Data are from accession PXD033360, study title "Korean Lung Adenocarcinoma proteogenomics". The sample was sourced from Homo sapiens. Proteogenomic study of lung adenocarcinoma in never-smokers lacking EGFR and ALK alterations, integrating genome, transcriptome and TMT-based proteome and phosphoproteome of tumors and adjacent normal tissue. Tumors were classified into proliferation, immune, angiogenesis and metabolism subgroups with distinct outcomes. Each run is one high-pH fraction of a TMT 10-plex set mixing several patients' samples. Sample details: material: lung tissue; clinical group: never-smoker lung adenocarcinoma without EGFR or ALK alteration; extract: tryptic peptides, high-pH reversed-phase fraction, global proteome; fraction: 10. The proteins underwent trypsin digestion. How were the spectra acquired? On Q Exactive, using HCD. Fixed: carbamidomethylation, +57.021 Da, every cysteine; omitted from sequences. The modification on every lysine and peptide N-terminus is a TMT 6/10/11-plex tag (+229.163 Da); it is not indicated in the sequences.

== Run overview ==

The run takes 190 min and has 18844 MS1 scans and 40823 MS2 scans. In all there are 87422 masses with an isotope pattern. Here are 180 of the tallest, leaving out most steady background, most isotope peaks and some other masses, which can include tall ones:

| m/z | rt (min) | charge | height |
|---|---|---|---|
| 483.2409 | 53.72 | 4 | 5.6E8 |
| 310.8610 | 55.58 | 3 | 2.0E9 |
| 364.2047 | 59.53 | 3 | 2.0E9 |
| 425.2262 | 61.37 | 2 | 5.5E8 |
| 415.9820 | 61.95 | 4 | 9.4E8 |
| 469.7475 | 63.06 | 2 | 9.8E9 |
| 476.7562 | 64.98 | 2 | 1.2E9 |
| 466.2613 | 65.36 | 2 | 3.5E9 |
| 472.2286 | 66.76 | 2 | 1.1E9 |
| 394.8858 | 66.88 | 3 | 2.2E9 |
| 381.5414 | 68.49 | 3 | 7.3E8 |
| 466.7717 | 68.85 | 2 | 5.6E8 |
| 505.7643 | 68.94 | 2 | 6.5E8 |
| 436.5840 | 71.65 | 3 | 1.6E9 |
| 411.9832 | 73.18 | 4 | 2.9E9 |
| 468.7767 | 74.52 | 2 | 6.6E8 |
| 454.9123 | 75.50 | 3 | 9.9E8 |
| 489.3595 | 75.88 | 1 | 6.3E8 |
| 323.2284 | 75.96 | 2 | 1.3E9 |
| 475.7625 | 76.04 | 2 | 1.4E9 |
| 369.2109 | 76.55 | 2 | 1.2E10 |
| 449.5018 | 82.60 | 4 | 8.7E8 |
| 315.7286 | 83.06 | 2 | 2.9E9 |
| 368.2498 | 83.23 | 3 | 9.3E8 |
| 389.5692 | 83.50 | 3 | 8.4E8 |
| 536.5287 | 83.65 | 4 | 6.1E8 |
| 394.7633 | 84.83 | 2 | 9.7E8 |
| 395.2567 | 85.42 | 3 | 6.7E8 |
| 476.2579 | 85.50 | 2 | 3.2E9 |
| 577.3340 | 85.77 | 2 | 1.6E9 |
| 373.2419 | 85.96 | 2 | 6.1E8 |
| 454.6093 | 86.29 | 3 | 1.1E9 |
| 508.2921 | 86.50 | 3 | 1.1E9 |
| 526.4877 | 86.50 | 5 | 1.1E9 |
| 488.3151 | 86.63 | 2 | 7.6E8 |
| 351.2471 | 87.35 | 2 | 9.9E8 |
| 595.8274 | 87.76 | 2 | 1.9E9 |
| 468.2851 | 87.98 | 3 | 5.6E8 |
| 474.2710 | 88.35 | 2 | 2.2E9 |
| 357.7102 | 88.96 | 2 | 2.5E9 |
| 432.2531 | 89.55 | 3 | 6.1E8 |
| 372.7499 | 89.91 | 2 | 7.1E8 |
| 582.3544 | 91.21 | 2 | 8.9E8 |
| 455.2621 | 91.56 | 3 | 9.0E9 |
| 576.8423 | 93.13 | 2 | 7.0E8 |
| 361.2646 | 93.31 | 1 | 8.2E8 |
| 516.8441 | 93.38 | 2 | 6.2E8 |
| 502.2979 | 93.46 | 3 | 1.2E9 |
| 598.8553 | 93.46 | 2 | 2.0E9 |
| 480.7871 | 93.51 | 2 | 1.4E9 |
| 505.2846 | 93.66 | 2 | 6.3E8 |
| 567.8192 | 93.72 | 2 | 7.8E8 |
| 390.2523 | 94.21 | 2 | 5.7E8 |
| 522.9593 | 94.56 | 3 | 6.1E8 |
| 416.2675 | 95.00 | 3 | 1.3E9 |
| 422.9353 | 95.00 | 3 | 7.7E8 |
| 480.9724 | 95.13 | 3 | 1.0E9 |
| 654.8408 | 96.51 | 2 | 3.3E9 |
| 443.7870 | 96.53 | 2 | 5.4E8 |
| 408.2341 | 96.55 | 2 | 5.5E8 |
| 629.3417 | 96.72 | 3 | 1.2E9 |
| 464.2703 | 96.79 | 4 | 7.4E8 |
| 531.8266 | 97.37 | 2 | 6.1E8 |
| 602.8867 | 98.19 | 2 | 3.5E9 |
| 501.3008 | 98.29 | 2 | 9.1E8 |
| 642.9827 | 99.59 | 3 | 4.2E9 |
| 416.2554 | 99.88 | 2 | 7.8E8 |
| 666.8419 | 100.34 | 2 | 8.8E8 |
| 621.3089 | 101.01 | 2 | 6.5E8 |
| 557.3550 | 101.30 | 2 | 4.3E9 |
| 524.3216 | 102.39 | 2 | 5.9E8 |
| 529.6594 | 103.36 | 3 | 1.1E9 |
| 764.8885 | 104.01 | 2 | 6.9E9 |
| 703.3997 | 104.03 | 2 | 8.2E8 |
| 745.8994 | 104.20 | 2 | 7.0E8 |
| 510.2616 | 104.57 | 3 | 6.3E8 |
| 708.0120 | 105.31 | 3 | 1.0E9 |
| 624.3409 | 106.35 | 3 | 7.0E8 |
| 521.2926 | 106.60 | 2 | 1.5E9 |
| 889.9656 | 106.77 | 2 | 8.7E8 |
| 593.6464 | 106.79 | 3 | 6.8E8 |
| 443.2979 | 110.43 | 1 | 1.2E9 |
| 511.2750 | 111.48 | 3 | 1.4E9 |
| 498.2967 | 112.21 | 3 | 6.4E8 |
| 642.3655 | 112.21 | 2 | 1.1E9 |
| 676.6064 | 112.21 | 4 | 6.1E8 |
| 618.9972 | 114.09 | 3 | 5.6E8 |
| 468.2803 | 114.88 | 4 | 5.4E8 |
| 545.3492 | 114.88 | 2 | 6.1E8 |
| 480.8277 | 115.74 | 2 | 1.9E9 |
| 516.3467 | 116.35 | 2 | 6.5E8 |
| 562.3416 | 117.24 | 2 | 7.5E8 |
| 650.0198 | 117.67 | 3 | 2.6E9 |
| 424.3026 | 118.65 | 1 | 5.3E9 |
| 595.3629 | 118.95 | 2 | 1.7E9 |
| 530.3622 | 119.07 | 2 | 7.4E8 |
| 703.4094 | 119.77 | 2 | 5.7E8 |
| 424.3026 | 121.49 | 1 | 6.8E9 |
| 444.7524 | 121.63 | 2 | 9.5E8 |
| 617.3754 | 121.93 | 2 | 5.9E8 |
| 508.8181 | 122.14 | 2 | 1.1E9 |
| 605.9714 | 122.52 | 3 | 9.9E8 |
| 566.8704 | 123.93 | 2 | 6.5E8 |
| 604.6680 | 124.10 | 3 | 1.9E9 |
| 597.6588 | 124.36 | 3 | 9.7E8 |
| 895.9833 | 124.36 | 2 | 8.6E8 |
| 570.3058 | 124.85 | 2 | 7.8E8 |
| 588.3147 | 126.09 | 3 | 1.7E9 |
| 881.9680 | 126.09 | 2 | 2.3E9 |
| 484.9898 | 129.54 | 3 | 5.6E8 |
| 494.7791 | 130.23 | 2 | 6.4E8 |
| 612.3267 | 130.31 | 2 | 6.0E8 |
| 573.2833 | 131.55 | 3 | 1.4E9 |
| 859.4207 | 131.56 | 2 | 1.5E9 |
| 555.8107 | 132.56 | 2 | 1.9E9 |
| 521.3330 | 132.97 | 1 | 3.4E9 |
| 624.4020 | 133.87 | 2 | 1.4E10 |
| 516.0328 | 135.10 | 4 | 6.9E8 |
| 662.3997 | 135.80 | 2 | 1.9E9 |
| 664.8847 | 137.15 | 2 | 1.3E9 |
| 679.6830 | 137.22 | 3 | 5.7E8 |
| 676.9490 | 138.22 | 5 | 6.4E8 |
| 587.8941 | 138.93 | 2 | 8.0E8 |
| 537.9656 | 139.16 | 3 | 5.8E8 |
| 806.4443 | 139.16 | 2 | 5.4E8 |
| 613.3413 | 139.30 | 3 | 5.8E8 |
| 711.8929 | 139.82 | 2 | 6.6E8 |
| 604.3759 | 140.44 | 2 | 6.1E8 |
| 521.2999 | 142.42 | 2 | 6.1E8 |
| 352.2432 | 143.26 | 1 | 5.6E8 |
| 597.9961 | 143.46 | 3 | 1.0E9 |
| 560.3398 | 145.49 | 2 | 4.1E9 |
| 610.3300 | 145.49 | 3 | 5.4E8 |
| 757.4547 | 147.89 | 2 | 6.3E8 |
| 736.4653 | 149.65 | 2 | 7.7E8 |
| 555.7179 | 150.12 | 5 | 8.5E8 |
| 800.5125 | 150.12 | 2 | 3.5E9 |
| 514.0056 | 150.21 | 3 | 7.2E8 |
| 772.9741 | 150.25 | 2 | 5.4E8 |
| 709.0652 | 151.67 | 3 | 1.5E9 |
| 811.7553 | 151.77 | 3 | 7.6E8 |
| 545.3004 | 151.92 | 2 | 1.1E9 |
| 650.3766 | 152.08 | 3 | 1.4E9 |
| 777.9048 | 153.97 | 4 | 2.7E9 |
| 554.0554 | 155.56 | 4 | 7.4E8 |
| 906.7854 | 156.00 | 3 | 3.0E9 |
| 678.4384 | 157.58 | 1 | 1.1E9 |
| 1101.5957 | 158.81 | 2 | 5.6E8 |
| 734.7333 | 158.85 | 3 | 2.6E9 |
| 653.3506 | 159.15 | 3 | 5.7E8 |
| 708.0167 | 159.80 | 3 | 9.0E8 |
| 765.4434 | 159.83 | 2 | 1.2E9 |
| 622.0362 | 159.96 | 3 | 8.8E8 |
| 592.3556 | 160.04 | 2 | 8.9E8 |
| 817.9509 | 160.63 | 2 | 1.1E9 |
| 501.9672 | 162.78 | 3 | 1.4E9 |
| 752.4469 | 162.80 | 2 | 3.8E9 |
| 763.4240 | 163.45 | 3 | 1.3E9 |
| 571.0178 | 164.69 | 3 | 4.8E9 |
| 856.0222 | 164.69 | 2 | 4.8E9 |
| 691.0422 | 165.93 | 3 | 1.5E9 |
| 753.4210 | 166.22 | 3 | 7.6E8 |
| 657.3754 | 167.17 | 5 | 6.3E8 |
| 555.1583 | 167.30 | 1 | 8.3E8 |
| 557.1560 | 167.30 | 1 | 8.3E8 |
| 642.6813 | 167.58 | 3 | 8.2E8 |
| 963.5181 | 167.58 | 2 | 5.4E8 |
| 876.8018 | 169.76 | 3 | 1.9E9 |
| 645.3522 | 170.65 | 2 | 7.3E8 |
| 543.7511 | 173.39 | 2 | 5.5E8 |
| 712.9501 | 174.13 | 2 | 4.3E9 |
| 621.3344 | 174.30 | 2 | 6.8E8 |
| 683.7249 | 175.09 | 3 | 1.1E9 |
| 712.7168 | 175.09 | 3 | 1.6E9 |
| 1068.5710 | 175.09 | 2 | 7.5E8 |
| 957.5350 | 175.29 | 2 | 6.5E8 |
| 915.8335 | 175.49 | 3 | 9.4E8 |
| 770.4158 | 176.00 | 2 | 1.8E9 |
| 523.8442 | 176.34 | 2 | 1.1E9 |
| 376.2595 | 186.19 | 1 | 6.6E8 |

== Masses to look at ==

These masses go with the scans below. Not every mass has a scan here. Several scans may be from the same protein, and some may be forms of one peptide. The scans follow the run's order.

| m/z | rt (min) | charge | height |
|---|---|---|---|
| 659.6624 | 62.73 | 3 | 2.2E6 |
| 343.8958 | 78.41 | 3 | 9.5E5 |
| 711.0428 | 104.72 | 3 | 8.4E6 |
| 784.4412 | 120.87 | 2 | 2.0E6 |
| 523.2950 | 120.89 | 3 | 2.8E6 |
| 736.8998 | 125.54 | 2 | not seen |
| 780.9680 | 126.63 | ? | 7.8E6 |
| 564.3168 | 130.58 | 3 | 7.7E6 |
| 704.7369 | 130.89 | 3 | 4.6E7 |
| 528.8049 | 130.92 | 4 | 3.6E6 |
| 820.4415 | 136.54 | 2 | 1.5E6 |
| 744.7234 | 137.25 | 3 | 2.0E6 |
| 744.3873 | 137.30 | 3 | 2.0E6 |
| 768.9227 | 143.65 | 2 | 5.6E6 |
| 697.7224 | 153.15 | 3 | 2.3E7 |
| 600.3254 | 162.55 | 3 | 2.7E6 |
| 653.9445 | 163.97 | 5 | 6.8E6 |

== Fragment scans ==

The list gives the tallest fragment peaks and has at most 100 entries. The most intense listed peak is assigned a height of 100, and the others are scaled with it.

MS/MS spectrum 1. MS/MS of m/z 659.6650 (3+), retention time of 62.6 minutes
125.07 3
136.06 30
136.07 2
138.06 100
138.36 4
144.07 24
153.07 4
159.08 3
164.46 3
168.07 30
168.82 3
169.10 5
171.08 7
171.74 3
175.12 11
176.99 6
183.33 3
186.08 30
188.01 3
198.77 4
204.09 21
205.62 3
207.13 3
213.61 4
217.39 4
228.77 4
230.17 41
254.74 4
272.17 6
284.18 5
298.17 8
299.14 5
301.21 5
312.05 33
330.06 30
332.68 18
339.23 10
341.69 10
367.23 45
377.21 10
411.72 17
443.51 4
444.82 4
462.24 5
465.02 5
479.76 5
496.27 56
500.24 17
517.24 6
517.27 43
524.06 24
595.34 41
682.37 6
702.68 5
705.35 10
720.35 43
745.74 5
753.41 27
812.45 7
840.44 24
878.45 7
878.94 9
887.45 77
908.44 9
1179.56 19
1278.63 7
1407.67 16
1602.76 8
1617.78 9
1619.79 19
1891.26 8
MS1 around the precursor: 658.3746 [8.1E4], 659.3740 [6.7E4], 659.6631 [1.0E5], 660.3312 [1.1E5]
Call: HEVSASTQSTPASSR with O-linked sugar of composition HexNAc1 (+203.079 Da); the site is not settled (highly likely, 90%)
Fragment ions:
- 138.06: HexNAc fragment
- 144.07: HexNAc fragment
- 159.08: int SA
- 168.07: HexNAc-2H2O
- 169.10: int PA
- 175.12: y1
- 186.08: HexNAc-H2O
- 204.09: HexNAc
- 230.17: whole tag
- 298.17: b3^2
- 332.68: b4-H2O^2
- 339.23: a1
- 341.69: b4^2
- 367.23: b1
- 377.21: b5^2
- 411.72: b6-H2O^2
- 462.24: b7-H2O^2
- 496.27: b2
- 500.24: y5-NH3
- 517.27: y5
- 595.34: b3
- 682.37: b4
- 705.35: y7
- 753.41: b5
- 812.45: a6
- 840.44: b6
- 887.45: Y0^2
- 1179.56: y12
- 1278.63: y13
- 1407.67: y14

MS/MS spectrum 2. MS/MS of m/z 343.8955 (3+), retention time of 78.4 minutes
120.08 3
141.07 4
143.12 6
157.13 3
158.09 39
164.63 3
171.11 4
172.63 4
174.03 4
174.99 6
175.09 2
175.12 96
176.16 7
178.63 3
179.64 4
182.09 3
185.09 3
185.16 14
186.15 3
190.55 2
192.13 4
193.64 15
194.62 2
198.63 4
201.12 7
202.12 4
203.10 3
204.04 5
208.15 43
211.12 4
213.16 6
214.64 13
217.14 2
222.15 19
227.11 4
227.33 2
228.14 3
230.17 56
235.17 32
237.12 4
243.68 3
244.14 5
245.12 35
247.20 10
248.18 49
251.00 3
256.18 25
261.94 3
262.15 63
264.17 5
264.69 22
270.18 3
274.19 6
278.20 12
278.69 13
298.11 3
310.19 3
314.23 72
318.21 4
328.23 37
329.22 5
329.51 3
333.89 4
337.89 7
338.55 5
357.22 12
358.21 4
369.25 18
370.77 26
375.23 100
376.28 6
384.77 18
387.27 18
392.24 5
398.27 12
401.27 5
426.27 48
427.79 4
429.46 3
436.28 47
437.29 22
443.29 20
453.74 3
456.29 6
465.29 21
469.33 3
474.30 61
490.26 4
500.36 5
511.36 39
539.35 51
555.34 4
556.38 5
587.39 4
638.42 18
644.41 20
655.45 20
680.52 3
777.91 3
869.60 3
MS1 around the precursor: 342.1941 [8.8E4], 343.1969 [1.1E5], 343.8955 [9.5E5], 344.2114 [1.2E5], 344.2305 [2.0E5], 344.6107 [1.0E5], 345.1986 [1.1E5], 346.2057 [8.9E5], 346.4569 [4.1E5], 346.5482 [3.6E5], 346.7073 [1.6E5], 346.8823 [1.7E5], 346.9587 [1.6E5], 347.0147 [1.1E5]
Call: RGIVISR (almost certain, 99%)
Fragment ions:
- 143.12: int GI-CO
- 158.09: y1-NH3
- 171.11: int GI
- 175.12: y1
- 185.16: int IV-CO
- 193.64: b1^2
- 201.12: int IS
- 213.16: int IV
- 222.15: b2^2
- 230.17: whole tag
- 244.14: y2-H2O
- 245.12: y2-NH3
- 262.15: y2
- 270.18: b3-NH3^2
- 278.69: b3^2
- 328.23: b4^2
- 337.89: p-H2O^3
- 357.22: y3-H2O
- 358.21: y3-NH3
- 375.23: y3
- 384.77: b5^2
- 426.27: b2-NH3
- 443.29: b2
- 456.29: y4-H2O
- 474.30: y4
- 539.35: b3-NH3
- 556.38: b3
- 587.39: y5
- 638.42: b4-NH3
- 644.41: y6
- 655.45: b4

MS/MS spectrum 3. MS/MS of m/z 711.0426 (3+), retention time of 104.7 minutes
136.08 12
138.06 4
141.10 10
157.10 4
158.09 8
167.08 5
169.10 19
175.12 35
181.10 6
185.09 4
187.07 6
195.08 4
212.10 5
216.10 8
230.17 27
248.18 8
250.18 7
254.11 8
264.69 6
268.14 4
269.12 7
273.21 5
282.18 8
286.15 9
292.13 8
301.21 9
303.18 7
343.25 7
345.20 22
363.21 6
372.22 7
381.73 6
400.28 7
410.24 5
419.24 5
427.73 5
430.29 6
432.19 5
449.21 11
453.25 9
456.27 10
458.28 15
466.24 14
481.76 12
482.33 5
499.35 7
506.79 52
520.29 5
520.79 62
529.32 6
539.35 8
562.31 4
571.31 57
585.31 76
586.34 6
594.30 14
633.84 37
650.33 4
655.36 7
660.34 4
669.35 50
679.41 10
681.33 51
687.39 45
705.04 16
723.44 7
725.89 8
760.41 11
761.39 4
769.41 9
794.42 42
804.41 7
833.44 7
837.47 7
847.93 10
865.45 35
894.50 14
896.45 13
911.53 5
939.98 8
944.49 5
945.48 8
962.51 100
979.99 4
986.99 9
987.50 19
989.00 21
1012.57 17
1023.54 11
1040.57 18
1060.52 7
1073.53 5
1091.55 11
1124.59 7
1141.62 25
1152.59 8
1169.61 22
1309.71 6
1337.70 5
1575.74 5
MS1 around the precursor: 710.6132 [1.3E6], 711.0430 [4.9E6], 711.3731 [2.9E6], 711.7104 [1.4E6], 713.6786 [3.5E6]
Call: LRGPSGGGEEPALSQYQR (almost certain, 99%)
Fragment ions:
- 136.08: imm. Y
- 141.10: int PA-CO
- 157.10: int PS-CO
- 158.09: y1-NH3
- 167.08: int PS-H2O
- 169.10: int PA
- 175.12: y1
- 185.09: int PS
- 187.07: int GE
- 216.10: int SQ
- 230.17: whole tag
- 250.18: b2^2
- 282.18: int PAL
- 286.15: y2-NH3
- 292.13: int QY
- 303.18: y2
- 343.25: b1
- 419.24: b7-NH3^2
- 449.21: y3-NH3
- 456.27: b8^2
- 466.24: y3
- 481.76: y8^2
- 482.33: b2-NH3
- 499.35: b2
- 520.79: b9^2
- 539.35: b3-NH3
- 585.31: b10^2
- 594.30: y4
- 633.84: b11^2
- 660.34: b12-H2O^2
- 669.35: b12^2
- 681.33: y5
- 705.04: p-H2O^3
- 723.44: b5-NH3
- 725.89: b13^2
- 760.41: b14-H2O^2
- 769.41: b14^2
- 794.42: y6
- 833.44: b15^2
- 837.47: b7-NH3
- 865.45: y7
- 894.50: b8-NH3
- 911.53: b8
- 944.49: y8-H2O
- 945.48: y8-NH3
- 962.51: y8
- 1012.57: a9
- 1023.54: b9-NH3
- 1040.57: b9
- 1073.53: y9-H2O
- 1091.55: y9
- 1141.62: a10
- 1152.59: b10-NH3
- 1169.61: b10
- 1309.71: a12
- 1337.70: b12
- 1575.74: y15

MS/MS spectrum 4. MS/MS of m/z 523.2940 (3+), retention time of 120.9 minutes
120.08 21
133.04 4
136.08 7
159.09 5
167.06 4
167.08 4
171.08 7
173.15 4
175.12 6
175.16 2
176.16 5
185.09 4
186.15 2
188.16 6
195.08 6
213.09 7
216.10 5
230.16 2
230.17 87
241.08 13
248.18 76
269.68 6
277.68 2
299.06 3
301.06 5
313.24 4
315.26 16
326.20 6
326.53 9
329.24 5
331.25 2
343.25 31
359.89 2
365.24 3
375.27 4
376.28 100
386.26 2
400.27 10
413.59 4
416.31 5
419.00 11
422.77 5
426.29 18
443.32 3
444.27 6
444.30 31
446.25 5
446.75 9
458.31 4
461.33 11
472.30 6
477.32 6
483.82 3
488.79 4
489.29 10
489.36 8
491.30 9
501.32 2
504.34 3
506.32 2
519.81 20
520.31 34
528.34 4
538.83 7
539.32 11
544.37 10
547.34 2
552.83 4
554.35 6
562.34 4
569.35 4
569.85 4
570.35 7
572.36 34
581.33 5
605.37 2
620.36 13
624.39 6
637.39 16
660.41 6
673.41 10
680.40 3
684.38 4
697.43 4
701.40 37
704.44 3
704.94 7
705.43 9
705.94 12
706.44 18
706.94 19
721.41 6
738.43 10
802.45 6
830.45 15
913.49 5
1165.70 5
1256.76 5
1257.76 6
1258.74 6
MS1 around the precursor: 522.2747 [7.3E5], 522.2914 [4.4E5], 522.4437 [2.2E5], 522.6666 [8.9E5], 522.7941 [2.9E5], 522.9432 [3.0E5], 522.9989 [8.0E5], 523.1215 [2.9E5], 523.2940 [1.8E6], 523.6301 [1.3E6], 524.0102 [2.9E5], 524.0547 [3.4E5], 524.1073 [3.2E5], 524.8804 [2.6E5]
Call: LTQEETNFK (almost certain, 99%)
Fragment ions:
- 120.08: imm. F
- 230.17: whole tag
- 315.26: a1
- 343.25: b1
- 376.28: y1
- 416.31: a2
- 426.29: b2-H2O
- 444.30: b2
- 506.32: y2-NH3
- 544.37: a3
- 554.35: b3-H2O
- 572.36: b3
- 620.36: y3-NH3
- 637.39: y3
- 673.41: a4
- 684.38: b4-NH3
- 701.40: b4
- 721.41: y4-NH3
- 738.43: y4
- 802.45: a5
- 830.45: b5
- 913.49: b6-H2O

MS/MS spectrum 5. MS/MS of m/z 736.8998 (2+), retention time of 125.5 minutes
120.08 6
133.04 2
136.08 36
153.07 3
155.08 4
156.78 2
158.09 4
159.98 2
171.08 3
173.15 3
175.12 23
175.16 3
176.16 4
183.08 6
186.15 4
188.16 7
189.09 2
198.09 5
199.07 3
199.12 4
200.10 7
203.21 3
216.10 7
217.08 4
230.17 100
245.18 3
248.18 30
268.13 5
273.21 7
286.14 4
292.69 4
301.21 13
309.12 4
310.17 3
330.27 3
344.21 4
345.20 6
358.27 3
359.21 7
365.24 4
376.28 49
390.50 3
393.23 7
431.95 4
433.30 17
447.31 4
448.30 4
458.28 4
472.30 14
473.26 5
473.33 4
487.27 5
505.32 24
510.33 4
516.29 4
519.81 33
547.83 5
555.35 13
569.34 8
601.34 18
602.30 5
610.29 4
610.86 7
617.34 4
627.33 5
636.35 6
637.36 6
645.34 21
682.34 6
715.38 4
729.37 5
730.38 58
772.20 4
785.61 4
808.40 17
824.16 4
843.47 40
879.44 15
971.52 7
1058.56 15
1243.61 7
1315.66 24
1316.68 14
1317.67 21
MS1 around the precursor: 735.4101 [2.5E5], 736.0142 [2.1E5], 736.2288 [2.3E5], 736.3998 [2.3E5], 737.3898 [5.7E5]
Call: none found

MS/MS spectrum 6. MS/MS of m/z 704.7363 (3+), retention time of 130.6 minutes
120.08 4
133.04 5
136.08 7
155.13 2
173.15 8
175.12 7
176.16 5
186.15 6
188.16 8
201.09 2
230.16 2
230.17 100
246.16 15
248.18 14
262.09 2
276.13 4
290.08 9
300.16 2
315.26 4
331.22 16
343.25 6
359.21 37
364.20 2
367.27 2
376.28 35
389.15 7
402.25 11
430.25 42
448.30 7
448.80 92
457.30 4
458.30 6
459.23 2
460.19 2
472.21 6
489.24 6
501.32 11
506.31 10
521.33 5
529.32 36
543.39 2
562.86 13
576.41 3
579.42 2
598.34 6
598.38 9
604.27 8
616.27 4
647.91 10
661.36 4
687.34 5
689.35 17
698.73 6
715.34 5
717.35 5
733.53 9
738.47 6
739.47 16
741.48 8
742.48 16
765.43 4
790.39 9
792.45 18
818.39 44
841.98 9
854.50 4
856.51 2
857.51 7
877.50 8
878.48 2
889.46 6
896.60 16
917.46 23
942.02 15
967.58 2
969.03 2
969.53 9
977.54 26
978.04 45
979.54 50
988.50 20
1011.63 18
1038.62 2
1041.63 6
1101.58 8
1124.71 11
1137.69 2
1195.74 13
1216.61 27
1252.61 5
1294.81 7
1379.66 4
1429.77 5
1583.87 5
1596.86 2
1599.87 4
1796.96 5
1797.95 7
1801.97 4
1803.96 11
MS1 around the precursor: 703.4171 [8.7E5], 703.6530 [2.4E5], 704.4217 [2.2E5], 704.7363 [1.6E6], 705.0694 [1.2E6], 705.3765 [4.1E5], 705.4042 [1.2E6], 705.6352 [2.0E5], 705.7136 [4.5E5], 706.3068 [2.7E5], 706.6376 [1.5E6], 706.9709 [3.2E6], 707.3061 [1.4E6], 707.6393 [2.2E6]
Call: EAVCEVALDYKK (almost certain, 99%)
Fragment ions:
- 133.04: imm. C(cam)
- 136.08: imm. Y
- 230.17: whole tag
- 262.09: int CE-CO
- 290.08: int CE
- 300.16: int EVA
- 331.22: a1
- 359.21: b1
- 367.27: y2^2
- 376.28: y1
- 389.15: int VCE
- 402.25: a2
- 430.25: b2
- 448.80: y3^2
- 460.19: int AVCE
- 501.32: a3
- 506.31: y4^2
- 521.33: int YK
- 529.32: b3
- 562.86: y5^2
- 598.38: y6^2
- 647.91: y7^2
- 661.36: a4
- 689.35: b4
- 698.73: p-H2O^3
- 733.53: y2
- 790.39: a5
- 792.45: y9^2
- 818.39: b5
- 841.98: y10^2
- 877.50: y11^2
- 889.46: a6
- 896.60: y3
- 917.46: b6
- 988.50: b7
- 1011.63: y4
- 1101.58: b8
- 1124.71: y5
- 1195.74: y6
- 1216.61: b9
- 1294.81: y7
- 1379.66: b10
- 1583.87: y9

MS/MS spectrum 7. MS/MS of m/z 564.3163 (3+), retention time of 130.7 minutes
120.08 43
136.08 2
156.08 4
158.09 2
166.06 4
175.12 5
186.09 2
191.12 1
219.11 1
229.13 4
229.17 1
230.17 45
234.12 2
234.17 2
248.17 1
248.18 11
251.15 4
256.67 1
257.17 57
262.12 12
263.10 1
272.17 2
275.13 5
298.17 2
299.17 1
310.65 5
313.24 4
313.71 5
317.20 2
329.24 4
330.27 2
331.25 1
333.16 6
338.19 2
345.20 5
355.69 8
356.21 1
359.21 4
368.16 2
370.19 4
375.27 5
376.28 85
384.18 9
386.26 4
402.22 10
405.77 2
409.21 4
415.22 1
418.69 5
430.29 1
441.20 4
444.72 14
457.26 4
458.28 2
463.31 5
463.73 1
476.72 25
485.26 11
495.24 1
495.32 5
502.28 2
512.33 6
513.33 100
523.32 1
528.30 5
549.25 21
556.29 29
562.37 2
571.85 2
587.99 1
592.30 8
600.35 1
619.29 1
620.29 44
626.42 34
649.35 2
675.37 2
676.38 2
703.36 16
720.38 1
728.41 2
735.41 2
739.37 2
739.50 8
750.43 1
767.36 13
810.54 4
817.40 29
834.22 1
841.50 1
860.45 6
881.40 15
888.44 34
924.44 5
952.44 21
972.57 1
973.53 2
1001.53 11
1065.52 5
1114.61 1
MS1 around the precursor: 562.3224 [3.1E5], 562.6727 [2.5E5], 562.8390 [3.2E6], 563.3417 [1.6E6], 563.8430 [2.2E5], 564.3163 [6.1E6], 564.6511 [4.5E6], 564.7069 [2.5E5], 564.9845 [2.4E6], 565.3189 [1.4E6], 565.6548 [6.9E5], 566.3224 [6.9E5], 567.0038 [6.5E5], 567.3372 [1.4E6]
Call: DGM[+15.9949]AFNALIHK (almost certain, 99%)
Fragment ions:
- 120.08: imm. F
- 158.09: int NA-CO
- 186.09: int NA
- 191.12: int AF-CO
- 219.11: int AF
- 230.17: whole tag
- 234.12: int FN-CO
- 251.15: int IH
- 257.17: y2^2
- 262.12: int FN
- 299.17: int NAL
- 313.71: y3^2
- 317.20: a1
- 333.16: int AFN
- 345.20: b1
- 376.28: y1
- 402.22: b2
- 405.77: y5^2
- 485.26: b3-CH4SO
- 495.32: y2-H2O
- 513.33: y2
- 549.25: b3
- 556.29: b4-CH4SO
- 571.85: y8^2
- 592.30: a4
- 620.29: b4
- 626.42: y3
- 703.36: b5-CH4SO
- 739.37: a5
- 739.50: y4
- 767.36: b5
- 810.54: y5
- 817.40: b6-CH4SO
- 881.40: b6
- 888.44: b7-CH4SO
- 924.44: a7
- 952.44: b7
- 1001.53: b8-CH4SO
- 1065.52: b8
- 1114.61: b9-CH4SO

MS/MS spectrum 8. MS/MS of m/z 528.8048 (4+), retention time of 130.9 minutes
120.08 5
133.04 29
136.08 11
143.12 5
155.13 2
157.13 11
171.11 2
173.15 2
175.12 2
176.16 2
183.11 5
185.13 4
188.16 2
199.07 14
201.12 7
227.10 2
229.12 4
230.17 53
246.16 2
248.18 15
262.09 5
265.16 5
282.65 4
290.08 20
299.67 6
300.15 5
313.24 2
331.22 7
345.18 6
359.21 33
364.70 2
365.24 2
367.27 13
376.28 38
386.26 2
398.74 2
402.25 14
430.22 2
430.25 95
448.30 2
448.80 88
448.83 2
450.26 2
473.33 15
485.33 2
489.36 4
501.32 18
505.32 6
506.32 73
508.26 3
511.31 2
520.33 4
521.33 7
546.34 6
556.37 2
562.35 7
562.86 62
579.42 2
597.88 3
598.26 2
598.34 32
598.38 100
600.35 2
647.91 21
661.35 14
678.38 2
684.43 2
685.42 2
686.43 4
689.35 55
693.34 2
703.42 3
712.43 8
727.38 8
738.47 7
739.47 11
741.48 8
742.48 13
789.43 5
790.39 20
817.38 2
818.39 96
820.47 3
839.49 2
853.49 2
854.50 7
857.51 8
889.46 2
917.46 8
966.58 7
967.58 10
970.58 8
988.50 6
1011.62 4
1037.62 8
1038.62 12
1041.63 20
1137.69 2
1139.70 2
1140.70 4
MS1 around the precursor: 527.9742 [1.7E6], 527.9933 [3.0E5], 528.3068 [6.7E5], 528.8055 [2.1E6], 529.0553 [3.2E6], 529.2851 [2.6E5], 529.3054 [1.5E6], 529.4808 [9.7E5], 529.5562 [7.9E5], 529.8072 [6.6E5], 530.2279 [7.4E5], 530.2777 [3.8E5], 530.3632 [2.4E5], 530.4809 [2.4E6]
Same neutral mass as scan 6, at another charge and at about the same time. Recurring here: that scan's y1, y2^2, y3^2, y4, y4^2, y5^2, y6^2 and y7^2.
Call: EAVCEVALDYKK (almost certain, 99%)
Fragment ions:
- 133.04: imm. C(cam)
- 136.08: imm. Y
- 143.12: int AV-CO
- 157.13: int AL-CO
- 171.11: int AV
- 185.13: int AL
- 201.12: int EV-CO
- 229.12: int EV
- 230.17: whole tag
- 262.09: int CE-CO
- 290.08: int CE
- 300.15: int EVA
- 331.22: a1
- 359.21: b1
- 367.27: y2^2
- 376.28: y1
- 402.25: a2
- 430.25: b2
- 448.80: y3^2
- 501.32: a3
- 506.32: y4^2
- 511.31: b3-H2O
- 521.33: int YK
- 562.86: y5^2
- 598.38: y6^2
- 647.91: y7^2
- 661.35: a4
- 689.35: b4
- 703.42: y8-H2O^2
- 712.43: y8^2
- 790.39: a5
- 818.39: b5
- 889.46: a6
- 917.46: b6
- 988.50: b7
- 1011.62: y4

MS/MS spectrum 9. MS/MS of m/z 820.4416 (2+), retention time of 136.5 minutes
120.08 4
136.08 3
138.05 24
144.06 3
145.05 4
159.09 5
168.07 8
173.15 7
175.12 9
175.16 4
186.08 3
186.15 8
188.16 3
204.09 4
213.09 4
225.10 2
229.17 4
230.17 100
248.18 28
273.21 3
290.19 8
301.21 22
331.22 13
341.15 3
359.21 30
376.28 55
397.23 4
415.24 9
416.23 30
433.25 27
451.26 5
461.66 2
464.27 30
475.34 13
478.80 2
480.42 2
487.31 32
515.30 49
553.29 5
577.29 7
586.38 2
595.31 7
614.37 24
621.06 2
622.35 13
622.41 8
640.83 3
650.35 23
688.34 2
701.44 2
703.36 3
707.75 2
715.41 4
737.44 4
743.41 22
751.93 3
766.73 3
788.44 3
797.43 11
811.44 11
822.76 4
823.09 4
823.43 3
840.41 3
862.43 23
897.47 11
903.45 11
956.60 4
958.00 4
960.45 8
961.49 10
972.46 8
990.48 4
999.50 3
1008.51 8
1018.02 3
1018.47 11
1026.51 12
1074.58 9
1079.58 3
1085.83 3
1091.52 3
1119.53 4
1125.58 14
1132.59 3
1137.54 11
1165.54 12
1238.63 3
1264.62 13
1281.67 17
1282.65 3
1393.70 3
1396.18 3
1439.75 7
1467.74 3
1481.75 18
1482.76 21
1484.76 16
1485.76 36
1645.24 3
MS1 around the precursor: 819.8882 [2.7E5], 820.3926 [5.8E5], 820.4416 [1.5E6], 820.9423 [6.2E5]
Call: no confident match

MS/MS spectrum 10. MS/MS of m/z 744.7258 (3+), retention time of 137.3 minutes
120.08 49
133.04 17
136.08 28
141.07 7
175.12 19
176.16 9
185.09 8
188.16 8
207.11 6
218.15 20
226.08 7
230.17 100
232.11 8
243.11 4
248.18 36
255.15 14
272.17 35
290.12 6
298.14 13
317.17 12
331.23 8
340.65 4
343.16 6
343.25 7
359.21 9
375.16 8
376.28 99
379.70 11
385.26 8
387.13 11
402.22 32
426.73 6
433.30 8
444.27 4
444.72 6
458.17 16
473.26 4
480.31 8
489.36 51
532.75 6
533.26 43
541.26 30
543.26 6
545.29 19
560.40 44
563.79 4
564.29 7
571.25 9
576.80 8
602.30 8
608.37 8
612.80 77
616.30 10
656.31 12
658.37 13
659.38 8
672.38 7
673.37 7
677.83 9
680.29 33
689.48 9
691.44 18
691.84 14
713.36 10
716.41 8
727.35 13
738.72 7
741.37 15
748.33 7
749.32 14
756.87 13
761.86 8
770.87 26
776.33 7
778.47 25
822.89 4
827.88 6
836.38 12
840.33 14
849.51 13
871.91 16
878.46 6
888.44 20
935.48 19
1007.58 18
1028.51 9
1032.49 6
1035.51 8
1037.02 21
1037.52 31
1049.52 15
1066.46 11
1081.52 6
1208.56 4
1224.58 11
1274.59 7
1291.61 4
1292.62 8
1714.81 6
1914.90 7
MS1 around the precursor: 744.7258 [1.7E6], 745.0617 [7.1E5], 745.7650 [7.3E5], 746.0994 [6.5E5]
Call: ENERFFGDSAASMAIK via the M+1 peak (almost certain, 99%)
Fragment ions:
- 120.08: imm. F
- 230.17: whole tag
- 290.12: int ASM
- 359.21: b1
- 376.28: y1
- 379.70: b4^2
- 444.72: b5-NH3^2
- 473.26: b2
- 489.36: y2
- 560.40: y3
- 602.30: b3
- 612.80: b8^2
- 656.31: b9^2
- 691.44: y4
- 691.84: b10^2
- 727.35: b11^2
- 738.72: p-NH3^3
- 741.37: b4-NH3
- 761.86: b12-H2O^2
- 770.87: b12^2
- 778.47: y5
- 836.38: b13^2
- 849.51: y6
- 871.91: b14^2
- 888.44: b5-NH3
- 1007.58: y8
- 1035.51: b6-NH3
- 1224.58: b8

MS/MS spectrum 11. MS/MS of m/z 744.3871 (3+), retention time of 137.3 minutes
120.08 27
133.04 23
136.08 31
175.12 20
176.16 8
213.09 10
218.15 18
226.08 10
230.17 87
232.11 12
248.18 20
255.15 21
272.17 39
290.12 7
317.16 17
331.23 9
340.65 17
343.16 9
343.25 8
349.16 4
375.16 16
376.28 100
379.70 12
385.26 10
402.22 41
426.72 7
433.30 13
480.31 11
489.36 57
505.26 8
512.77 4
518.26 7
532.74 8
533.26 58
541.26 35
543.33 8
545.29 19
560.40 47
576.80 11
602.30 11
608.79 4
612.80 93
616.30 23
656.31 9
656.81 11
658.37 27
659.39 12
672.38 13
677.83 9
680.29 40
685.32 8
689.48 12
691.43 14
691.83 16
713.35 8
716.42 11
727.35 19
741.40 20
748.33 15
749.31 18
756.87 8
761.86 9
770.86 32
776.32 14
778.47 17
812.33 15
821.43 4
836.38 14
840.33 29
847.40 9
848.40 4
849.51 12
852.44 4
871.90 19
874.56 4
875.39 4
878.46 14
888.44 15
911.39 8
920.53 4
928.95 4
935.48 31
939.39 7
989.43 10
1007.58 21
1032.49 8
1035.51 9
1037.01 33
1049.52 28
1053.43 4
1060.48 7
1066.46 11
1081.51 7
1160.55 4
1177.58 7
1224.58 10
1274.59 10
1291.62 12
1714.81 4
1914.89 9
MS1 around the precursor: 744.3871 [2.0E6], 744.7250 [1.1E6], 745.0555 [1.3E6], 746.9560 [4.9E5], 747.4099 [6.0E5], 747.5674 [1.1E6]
Call: ENERFFGDSAASMAIK (almost certain, 99%)
Fragment ions:
- 120.08: imm. F
- 230.17: whole tag
- 290.12: int ASM
- 376.28: y1
- 379.70: b4^2
- 489.36: y2
- 518.26: b6-NH3^2
- 560.40: y3
- 602.30: b3
- 612.80: b8^2
- 656.31: b9^2
- 656.81: b9^2 isotope
- 691.43: y4
- 691.83: b10^2
- 727.35: b11^2
- 761.86: b12-H2O^2
- 770.86: b12^2
- 778.47: y5
- 836.38: b13^2
- 849.51: y6
- 871.90: b14^2
- 888.44: b5-NH3
- 920.53: y7
- 1007.58: y8
- 1035.51: b6-NH3
- 1224.58: b8

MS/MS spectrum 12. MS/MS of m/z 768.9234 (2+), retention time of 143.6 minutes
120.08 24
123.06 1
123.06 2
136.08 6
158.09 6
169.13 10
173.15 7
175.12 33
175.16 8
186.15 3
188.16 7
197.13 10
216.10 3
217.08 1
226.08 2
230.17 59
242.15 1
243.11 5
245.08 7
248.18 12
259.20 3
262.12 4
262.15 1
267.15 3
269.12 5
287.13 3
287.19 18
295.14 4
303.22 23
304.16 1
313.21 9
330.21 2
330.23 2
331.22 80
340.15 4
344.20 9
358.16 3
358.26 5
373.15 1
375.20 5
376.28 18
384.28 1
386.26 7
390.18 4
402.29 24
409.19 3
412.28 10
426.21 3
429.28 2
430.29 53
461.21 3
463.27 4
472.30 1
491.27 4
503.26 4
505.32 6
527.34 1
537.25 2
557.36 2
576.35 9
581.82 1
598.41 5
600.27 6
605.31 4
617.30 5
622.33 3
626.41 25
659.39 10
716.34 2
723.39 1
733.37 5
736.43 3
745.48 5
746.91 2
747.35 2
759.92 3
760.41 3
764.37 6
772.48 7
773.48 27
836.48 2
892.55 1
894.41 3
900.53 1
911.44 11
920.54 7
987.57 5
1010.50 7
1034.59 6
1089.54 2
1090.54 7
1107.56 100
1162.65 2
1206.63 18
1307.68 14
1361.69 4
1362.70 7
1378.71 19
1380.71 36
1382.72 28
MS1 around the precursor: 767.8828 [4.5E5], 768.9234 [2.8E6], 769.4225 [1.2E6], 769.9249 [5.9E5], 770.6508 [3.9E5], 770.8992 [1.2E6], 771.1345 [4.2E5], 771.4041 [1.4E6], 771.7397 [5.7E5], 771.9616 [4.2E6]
Call: TVPVFFNQAER (almost certain, 99%)
Fragment ions:
- 120.08: imm. F
- 158.09: y1-NH3
- 169.13: int VP-CO
- 175.12: y1
- 197.13: int VP
- 230.17: whole tag
- 243.11: int NQ
- 262.12: int FN
- 267.15: int FF-CO
- 287.13: y2-NH3
- 295.14: int FF
- 303.22: a1
- 304.16: y2
- 331.22: b1
- 344.20: int PVF
- 375.20: y3
- 390.18: int FNQ
- 402.29: a2
- 409.19: int FFN
- 412.28: b2-H2O
- 430.29: b2
- 461.21: int FNQA
- 491.27: int PVFF
- 503.26: y4
- 527.34: b3
- 537.25: int FFNQ
- 598.41: a4
- 600.27: y5-NH3
- 605.31: int PVFFN
- 617.30: y5
- 626.41: b4
- 733.37: int PVFFNQ
- 745.48: a5
- 747.35: y6-NH3
- 759.92: p-H2O^2
- 760.41: p-NH3^2
- 764.37: y6
- 773.48: b5
- 892.55: a6
- 894.41: y7-NH3
- 911.44: y7
- 920.54: b6
- 1010.50: y8
- 1034.59: b7
- 1089.54: y9-H2O
- 1090.54: y9-NH3
- 1107.56: y9
- 1162.65: b8
- 1206.63: y10

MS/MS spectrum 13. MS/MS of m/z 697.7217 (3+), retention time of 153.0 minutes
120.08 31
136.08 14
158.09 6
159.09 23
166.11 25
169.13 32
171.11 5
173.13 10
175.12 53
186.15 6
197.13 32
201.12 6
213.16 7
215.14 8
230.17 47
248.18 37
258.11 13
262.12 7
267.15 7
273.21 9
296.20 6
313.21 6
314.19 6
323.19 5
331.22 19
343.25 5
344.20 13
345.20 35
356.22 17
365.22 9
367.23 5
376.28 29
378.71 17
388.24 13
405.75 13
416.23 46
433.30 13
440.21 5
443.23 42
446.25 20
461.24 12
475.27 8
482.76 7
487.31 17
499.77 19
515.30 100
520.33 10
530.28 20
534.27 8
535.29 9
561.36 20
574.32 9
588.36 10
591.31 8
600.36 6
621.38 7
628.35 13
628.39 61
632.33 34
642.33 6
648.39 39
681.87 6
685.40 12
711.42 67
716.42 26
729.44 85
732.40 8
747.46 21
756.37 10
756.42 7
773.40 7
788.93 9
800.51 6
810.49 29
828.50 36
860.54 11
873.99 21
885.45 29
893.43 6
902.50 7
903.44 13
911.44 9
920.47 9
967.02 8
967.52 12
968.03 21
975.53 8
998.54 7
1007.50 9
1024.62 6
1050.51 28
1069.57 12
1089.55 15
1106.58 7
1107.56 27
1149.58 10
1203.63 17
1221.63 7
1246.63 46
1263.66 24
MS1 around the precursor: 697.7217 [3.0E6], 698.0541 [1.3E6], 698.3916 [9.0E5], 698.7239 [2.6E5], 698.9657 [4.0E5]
Call: DAVITVPVFFNQAERR (almost certain, 99%)
Fragment ions:
- 120.08: imm. F
- 158.09: y1-NH3
- 166.11: y2^2
- 169.13: int VP-CO
- 171.11: int AV
- 173.13: int TV-CO
- 175.12: y1
- 197.13: int VP
- 201.12: int TV
- 213.16: int VI
- 215.14: int IT
- 230.17: whole tag
- 262.12: int FN
- 296.20: int VPV
- 313.21: y2-H2O
- 314.19: y2-NH3
- 331.22: y2
- 344.20: int PVF
- 345.20: b1
- 388.24: a2
- 416.23: b2
- 487.31: a3
- 515.30: b3
- 534.27: y8^2
- 628.39: b4
- 632.33: y10^2
- 642.33: y5-NH3
- 681.87: y11^2
- 711.42: b5-H2O
- 729.44: b5
- 732.40: y12^2
- 756.37: y6-NH3
- 773.40: y6
- 788.93: y13^2
- 800.51: a6
- 810.49: b6-H2O
- 828.50: b6
- 873.99: y15^2
- 903.44: y7-NH3
- 920.47: y7
- 1024.62: b8
- 1050.51: y8-NH3
- 1149.58: y9-NH3
- 1246.63: y10-NH3
- 1263.66: y10

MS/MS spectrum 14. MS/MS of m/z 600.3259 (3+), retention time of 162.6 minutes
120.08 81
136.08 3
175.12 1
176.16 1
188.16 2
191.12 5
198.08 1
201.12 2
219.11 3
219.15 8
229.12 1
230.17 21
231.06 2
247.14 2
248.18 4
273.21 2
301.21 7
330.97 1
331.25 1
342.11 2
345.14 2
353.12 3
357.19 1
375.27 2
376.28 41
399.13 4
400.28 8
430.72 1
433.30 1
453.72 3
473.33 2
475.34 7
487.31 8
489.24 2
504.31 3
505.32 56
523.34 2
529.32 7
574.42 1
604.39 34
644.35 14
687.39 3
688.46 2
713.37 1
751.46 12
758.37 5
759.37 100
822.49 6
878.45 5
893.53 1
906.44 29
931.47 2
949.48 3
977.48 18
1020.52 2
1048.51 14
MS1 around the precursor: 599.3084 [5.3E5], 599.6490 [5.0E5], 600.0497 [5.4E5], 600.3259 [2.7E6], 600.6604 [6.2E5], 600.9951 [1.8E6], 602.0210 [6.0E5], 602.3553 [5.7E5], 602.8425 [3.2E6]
Call: AVEDDFVEMRK via the M+2 peak (almost certain, 99%)
Fragment ions:
- 120.08: imm. F
- 201.12: int VE-CO
- 219.15: int FV-CO
- 229.12: int VE
- 230.17: whole tag
- 231.06: int DD
- 247.14: int FV
- 273.21: a1
- 301.21: b1
- 376.28: y1
- 400.28: b2
- 529.32: b3
- 644.35: b4
- 759.37: b5
- 878.45: a6
- 906.44: b6

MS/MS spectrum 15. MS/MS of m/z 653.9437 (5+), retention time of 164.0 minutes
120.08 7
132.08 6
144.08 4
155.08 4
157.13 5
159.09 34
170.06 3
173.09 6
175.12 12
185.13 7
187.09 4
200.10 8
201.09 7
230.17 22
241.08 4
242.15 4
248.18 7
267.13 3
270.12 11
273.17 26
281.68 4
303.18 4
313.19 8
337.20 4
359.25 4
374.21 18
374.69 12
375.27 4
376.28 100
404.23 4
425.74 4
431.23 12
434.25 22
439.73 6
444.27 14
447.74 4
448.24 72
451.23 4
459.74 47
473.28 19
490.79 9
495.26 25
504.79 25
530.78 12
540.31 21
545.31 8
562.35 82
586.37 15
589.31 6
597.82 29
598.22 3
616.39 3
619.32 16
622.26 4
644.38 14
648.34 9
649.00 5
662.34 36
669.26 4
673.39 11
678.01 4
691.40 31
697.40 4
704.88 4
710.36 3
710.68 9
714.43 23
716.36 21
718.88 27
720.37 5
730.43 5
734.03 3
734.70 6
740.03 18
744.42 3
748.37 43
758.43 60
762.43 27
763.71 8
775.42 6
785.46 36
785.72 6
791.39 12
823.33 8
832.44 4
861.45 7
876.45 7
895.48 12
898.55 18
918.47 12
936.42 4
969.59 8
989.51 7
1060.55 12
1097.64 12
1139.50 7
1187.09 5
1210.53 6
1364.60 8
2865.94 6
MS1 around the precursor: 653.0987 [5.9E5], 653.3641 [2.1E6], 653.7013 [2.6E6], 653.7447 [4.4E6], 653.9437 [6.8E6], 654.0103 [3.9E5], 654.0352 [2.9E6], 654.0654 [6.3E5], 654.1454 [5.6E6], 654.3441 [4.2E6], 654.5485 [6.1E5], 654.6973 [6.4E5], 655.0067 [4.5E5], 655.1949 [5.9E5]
Call: VDTVNHLADELINSGHSDAATIAEWK via the M+1 peak (highly likely, 85%)
Fragment ions:
- 155.08: int AT-H2O
- 157.13: int LA-CO
- 159.09: imm. W
- 173.09: int AT
- 185.13: int LA
- 201.09: int AE
- 230.17: whole tag
- 273.17: y2-NH3^2
- 281.68: y2^2
- 337.20: y3-H2O^2
- 359.25: y1-NH3
- 376.28: y1
- 439.73: b6-NH3^2
- 444.27: b2
- 448.24: b6^2
- 504.79: b7^2
- 540.31: b8^2
- 545.31: b3
- 562.35: y2
- 589.31: b9-NH3^2
- 597.82: b9^2
- 616.39: a4
- 644.38: b4
- 649.00: b16^3
- 662.34: b10^2
- 673.39: y3-H2O
- 678.01: b17^3
- 691.40: y3
- 716.36: b18^3
- 718.88: b11^2
- 720.37: y11-H2O^2
- 730.43: a5
- 740.03: b19^3
- 744.42: y4-H2O
- 758.43: b5
- 762.43: y4
- 763.71: b20^3
- 775.42: b12^2
- 832.44: b13^2
- 895.48: b6
- 1187.09: b21-NH3^2

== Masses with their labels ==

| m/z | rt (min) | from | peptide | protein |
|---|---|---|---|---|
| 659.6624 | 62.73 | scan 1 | HEVSASTQSTPASSR plus O-linked sugar of composition HexNAc1 (+203.079 Da), site not determined | SPTBN1 |
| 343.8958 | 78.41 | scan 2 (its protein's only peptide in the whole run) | RGIVISR | SI (rests on one peptide) |
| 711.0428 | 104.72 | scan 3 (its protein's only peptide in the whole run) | LRGPSGGGEEPALSQYQR | NUP88 (rests on one peptide) |
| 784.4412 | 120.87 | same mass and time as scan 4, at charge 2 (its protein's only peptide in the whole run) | LTQEETNFK | SMC4 (rests on one peptide) |
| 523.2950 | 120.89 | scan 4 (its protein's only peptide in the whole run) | LTQEETNFK | SMC4 (rests on one peptide) |
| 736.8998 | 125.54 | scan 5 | not assigned | - |
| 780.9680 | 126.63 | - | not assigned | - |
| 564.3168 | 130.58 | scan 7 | DGM[+15.9949]AFNALIHK | SPTBN1 |
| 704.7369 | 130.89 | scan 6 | EAVCEVALDYKK | SPTBN1 |
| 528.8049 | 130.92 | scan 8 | EAVCEVALDYKK | SPTBN1 |
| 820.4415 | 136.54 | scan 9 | not assigned | - |
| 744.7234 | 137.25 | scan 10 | ENERFFGDSAASMAIK via the M+1 peak | HYOU1 |
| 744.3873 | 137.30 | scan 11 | ENERFFGDSAASMAIK | HYOU1 |
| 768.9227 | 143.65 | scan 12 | TVPVFFNQAER | HYOU1 |
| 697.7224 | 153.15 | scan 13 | DAVITVPVFFNQAERR | HYOU1 |
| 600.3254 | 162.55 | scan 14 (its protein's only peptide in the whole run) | AVEDDFVEMRK via the M+2 peak | MCMBP (rests on one peptide) |
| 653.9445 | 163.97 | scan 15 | VDTVNHLADELINSGHSDAATIAEWK via the M+1 peak | SPTBN1 |

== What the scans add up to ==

- Scans 1, 6, 7, 8 and 15: 4 peptides of Spectrin beta chain, non-erythrocytic 1 (SPTBN1, Q01082). These scans cover residues 204-214, 1755-1780, 2259-2270 and 2311-2325 of its 2364 residues.
- Scans 10, 11, 12 and 13: 3 peptides of Hypoxia up-regulated protein 1 (HYOU1, Q9Y4L1). These scans cover residues 76-91 and 171-186 of its 999 residues.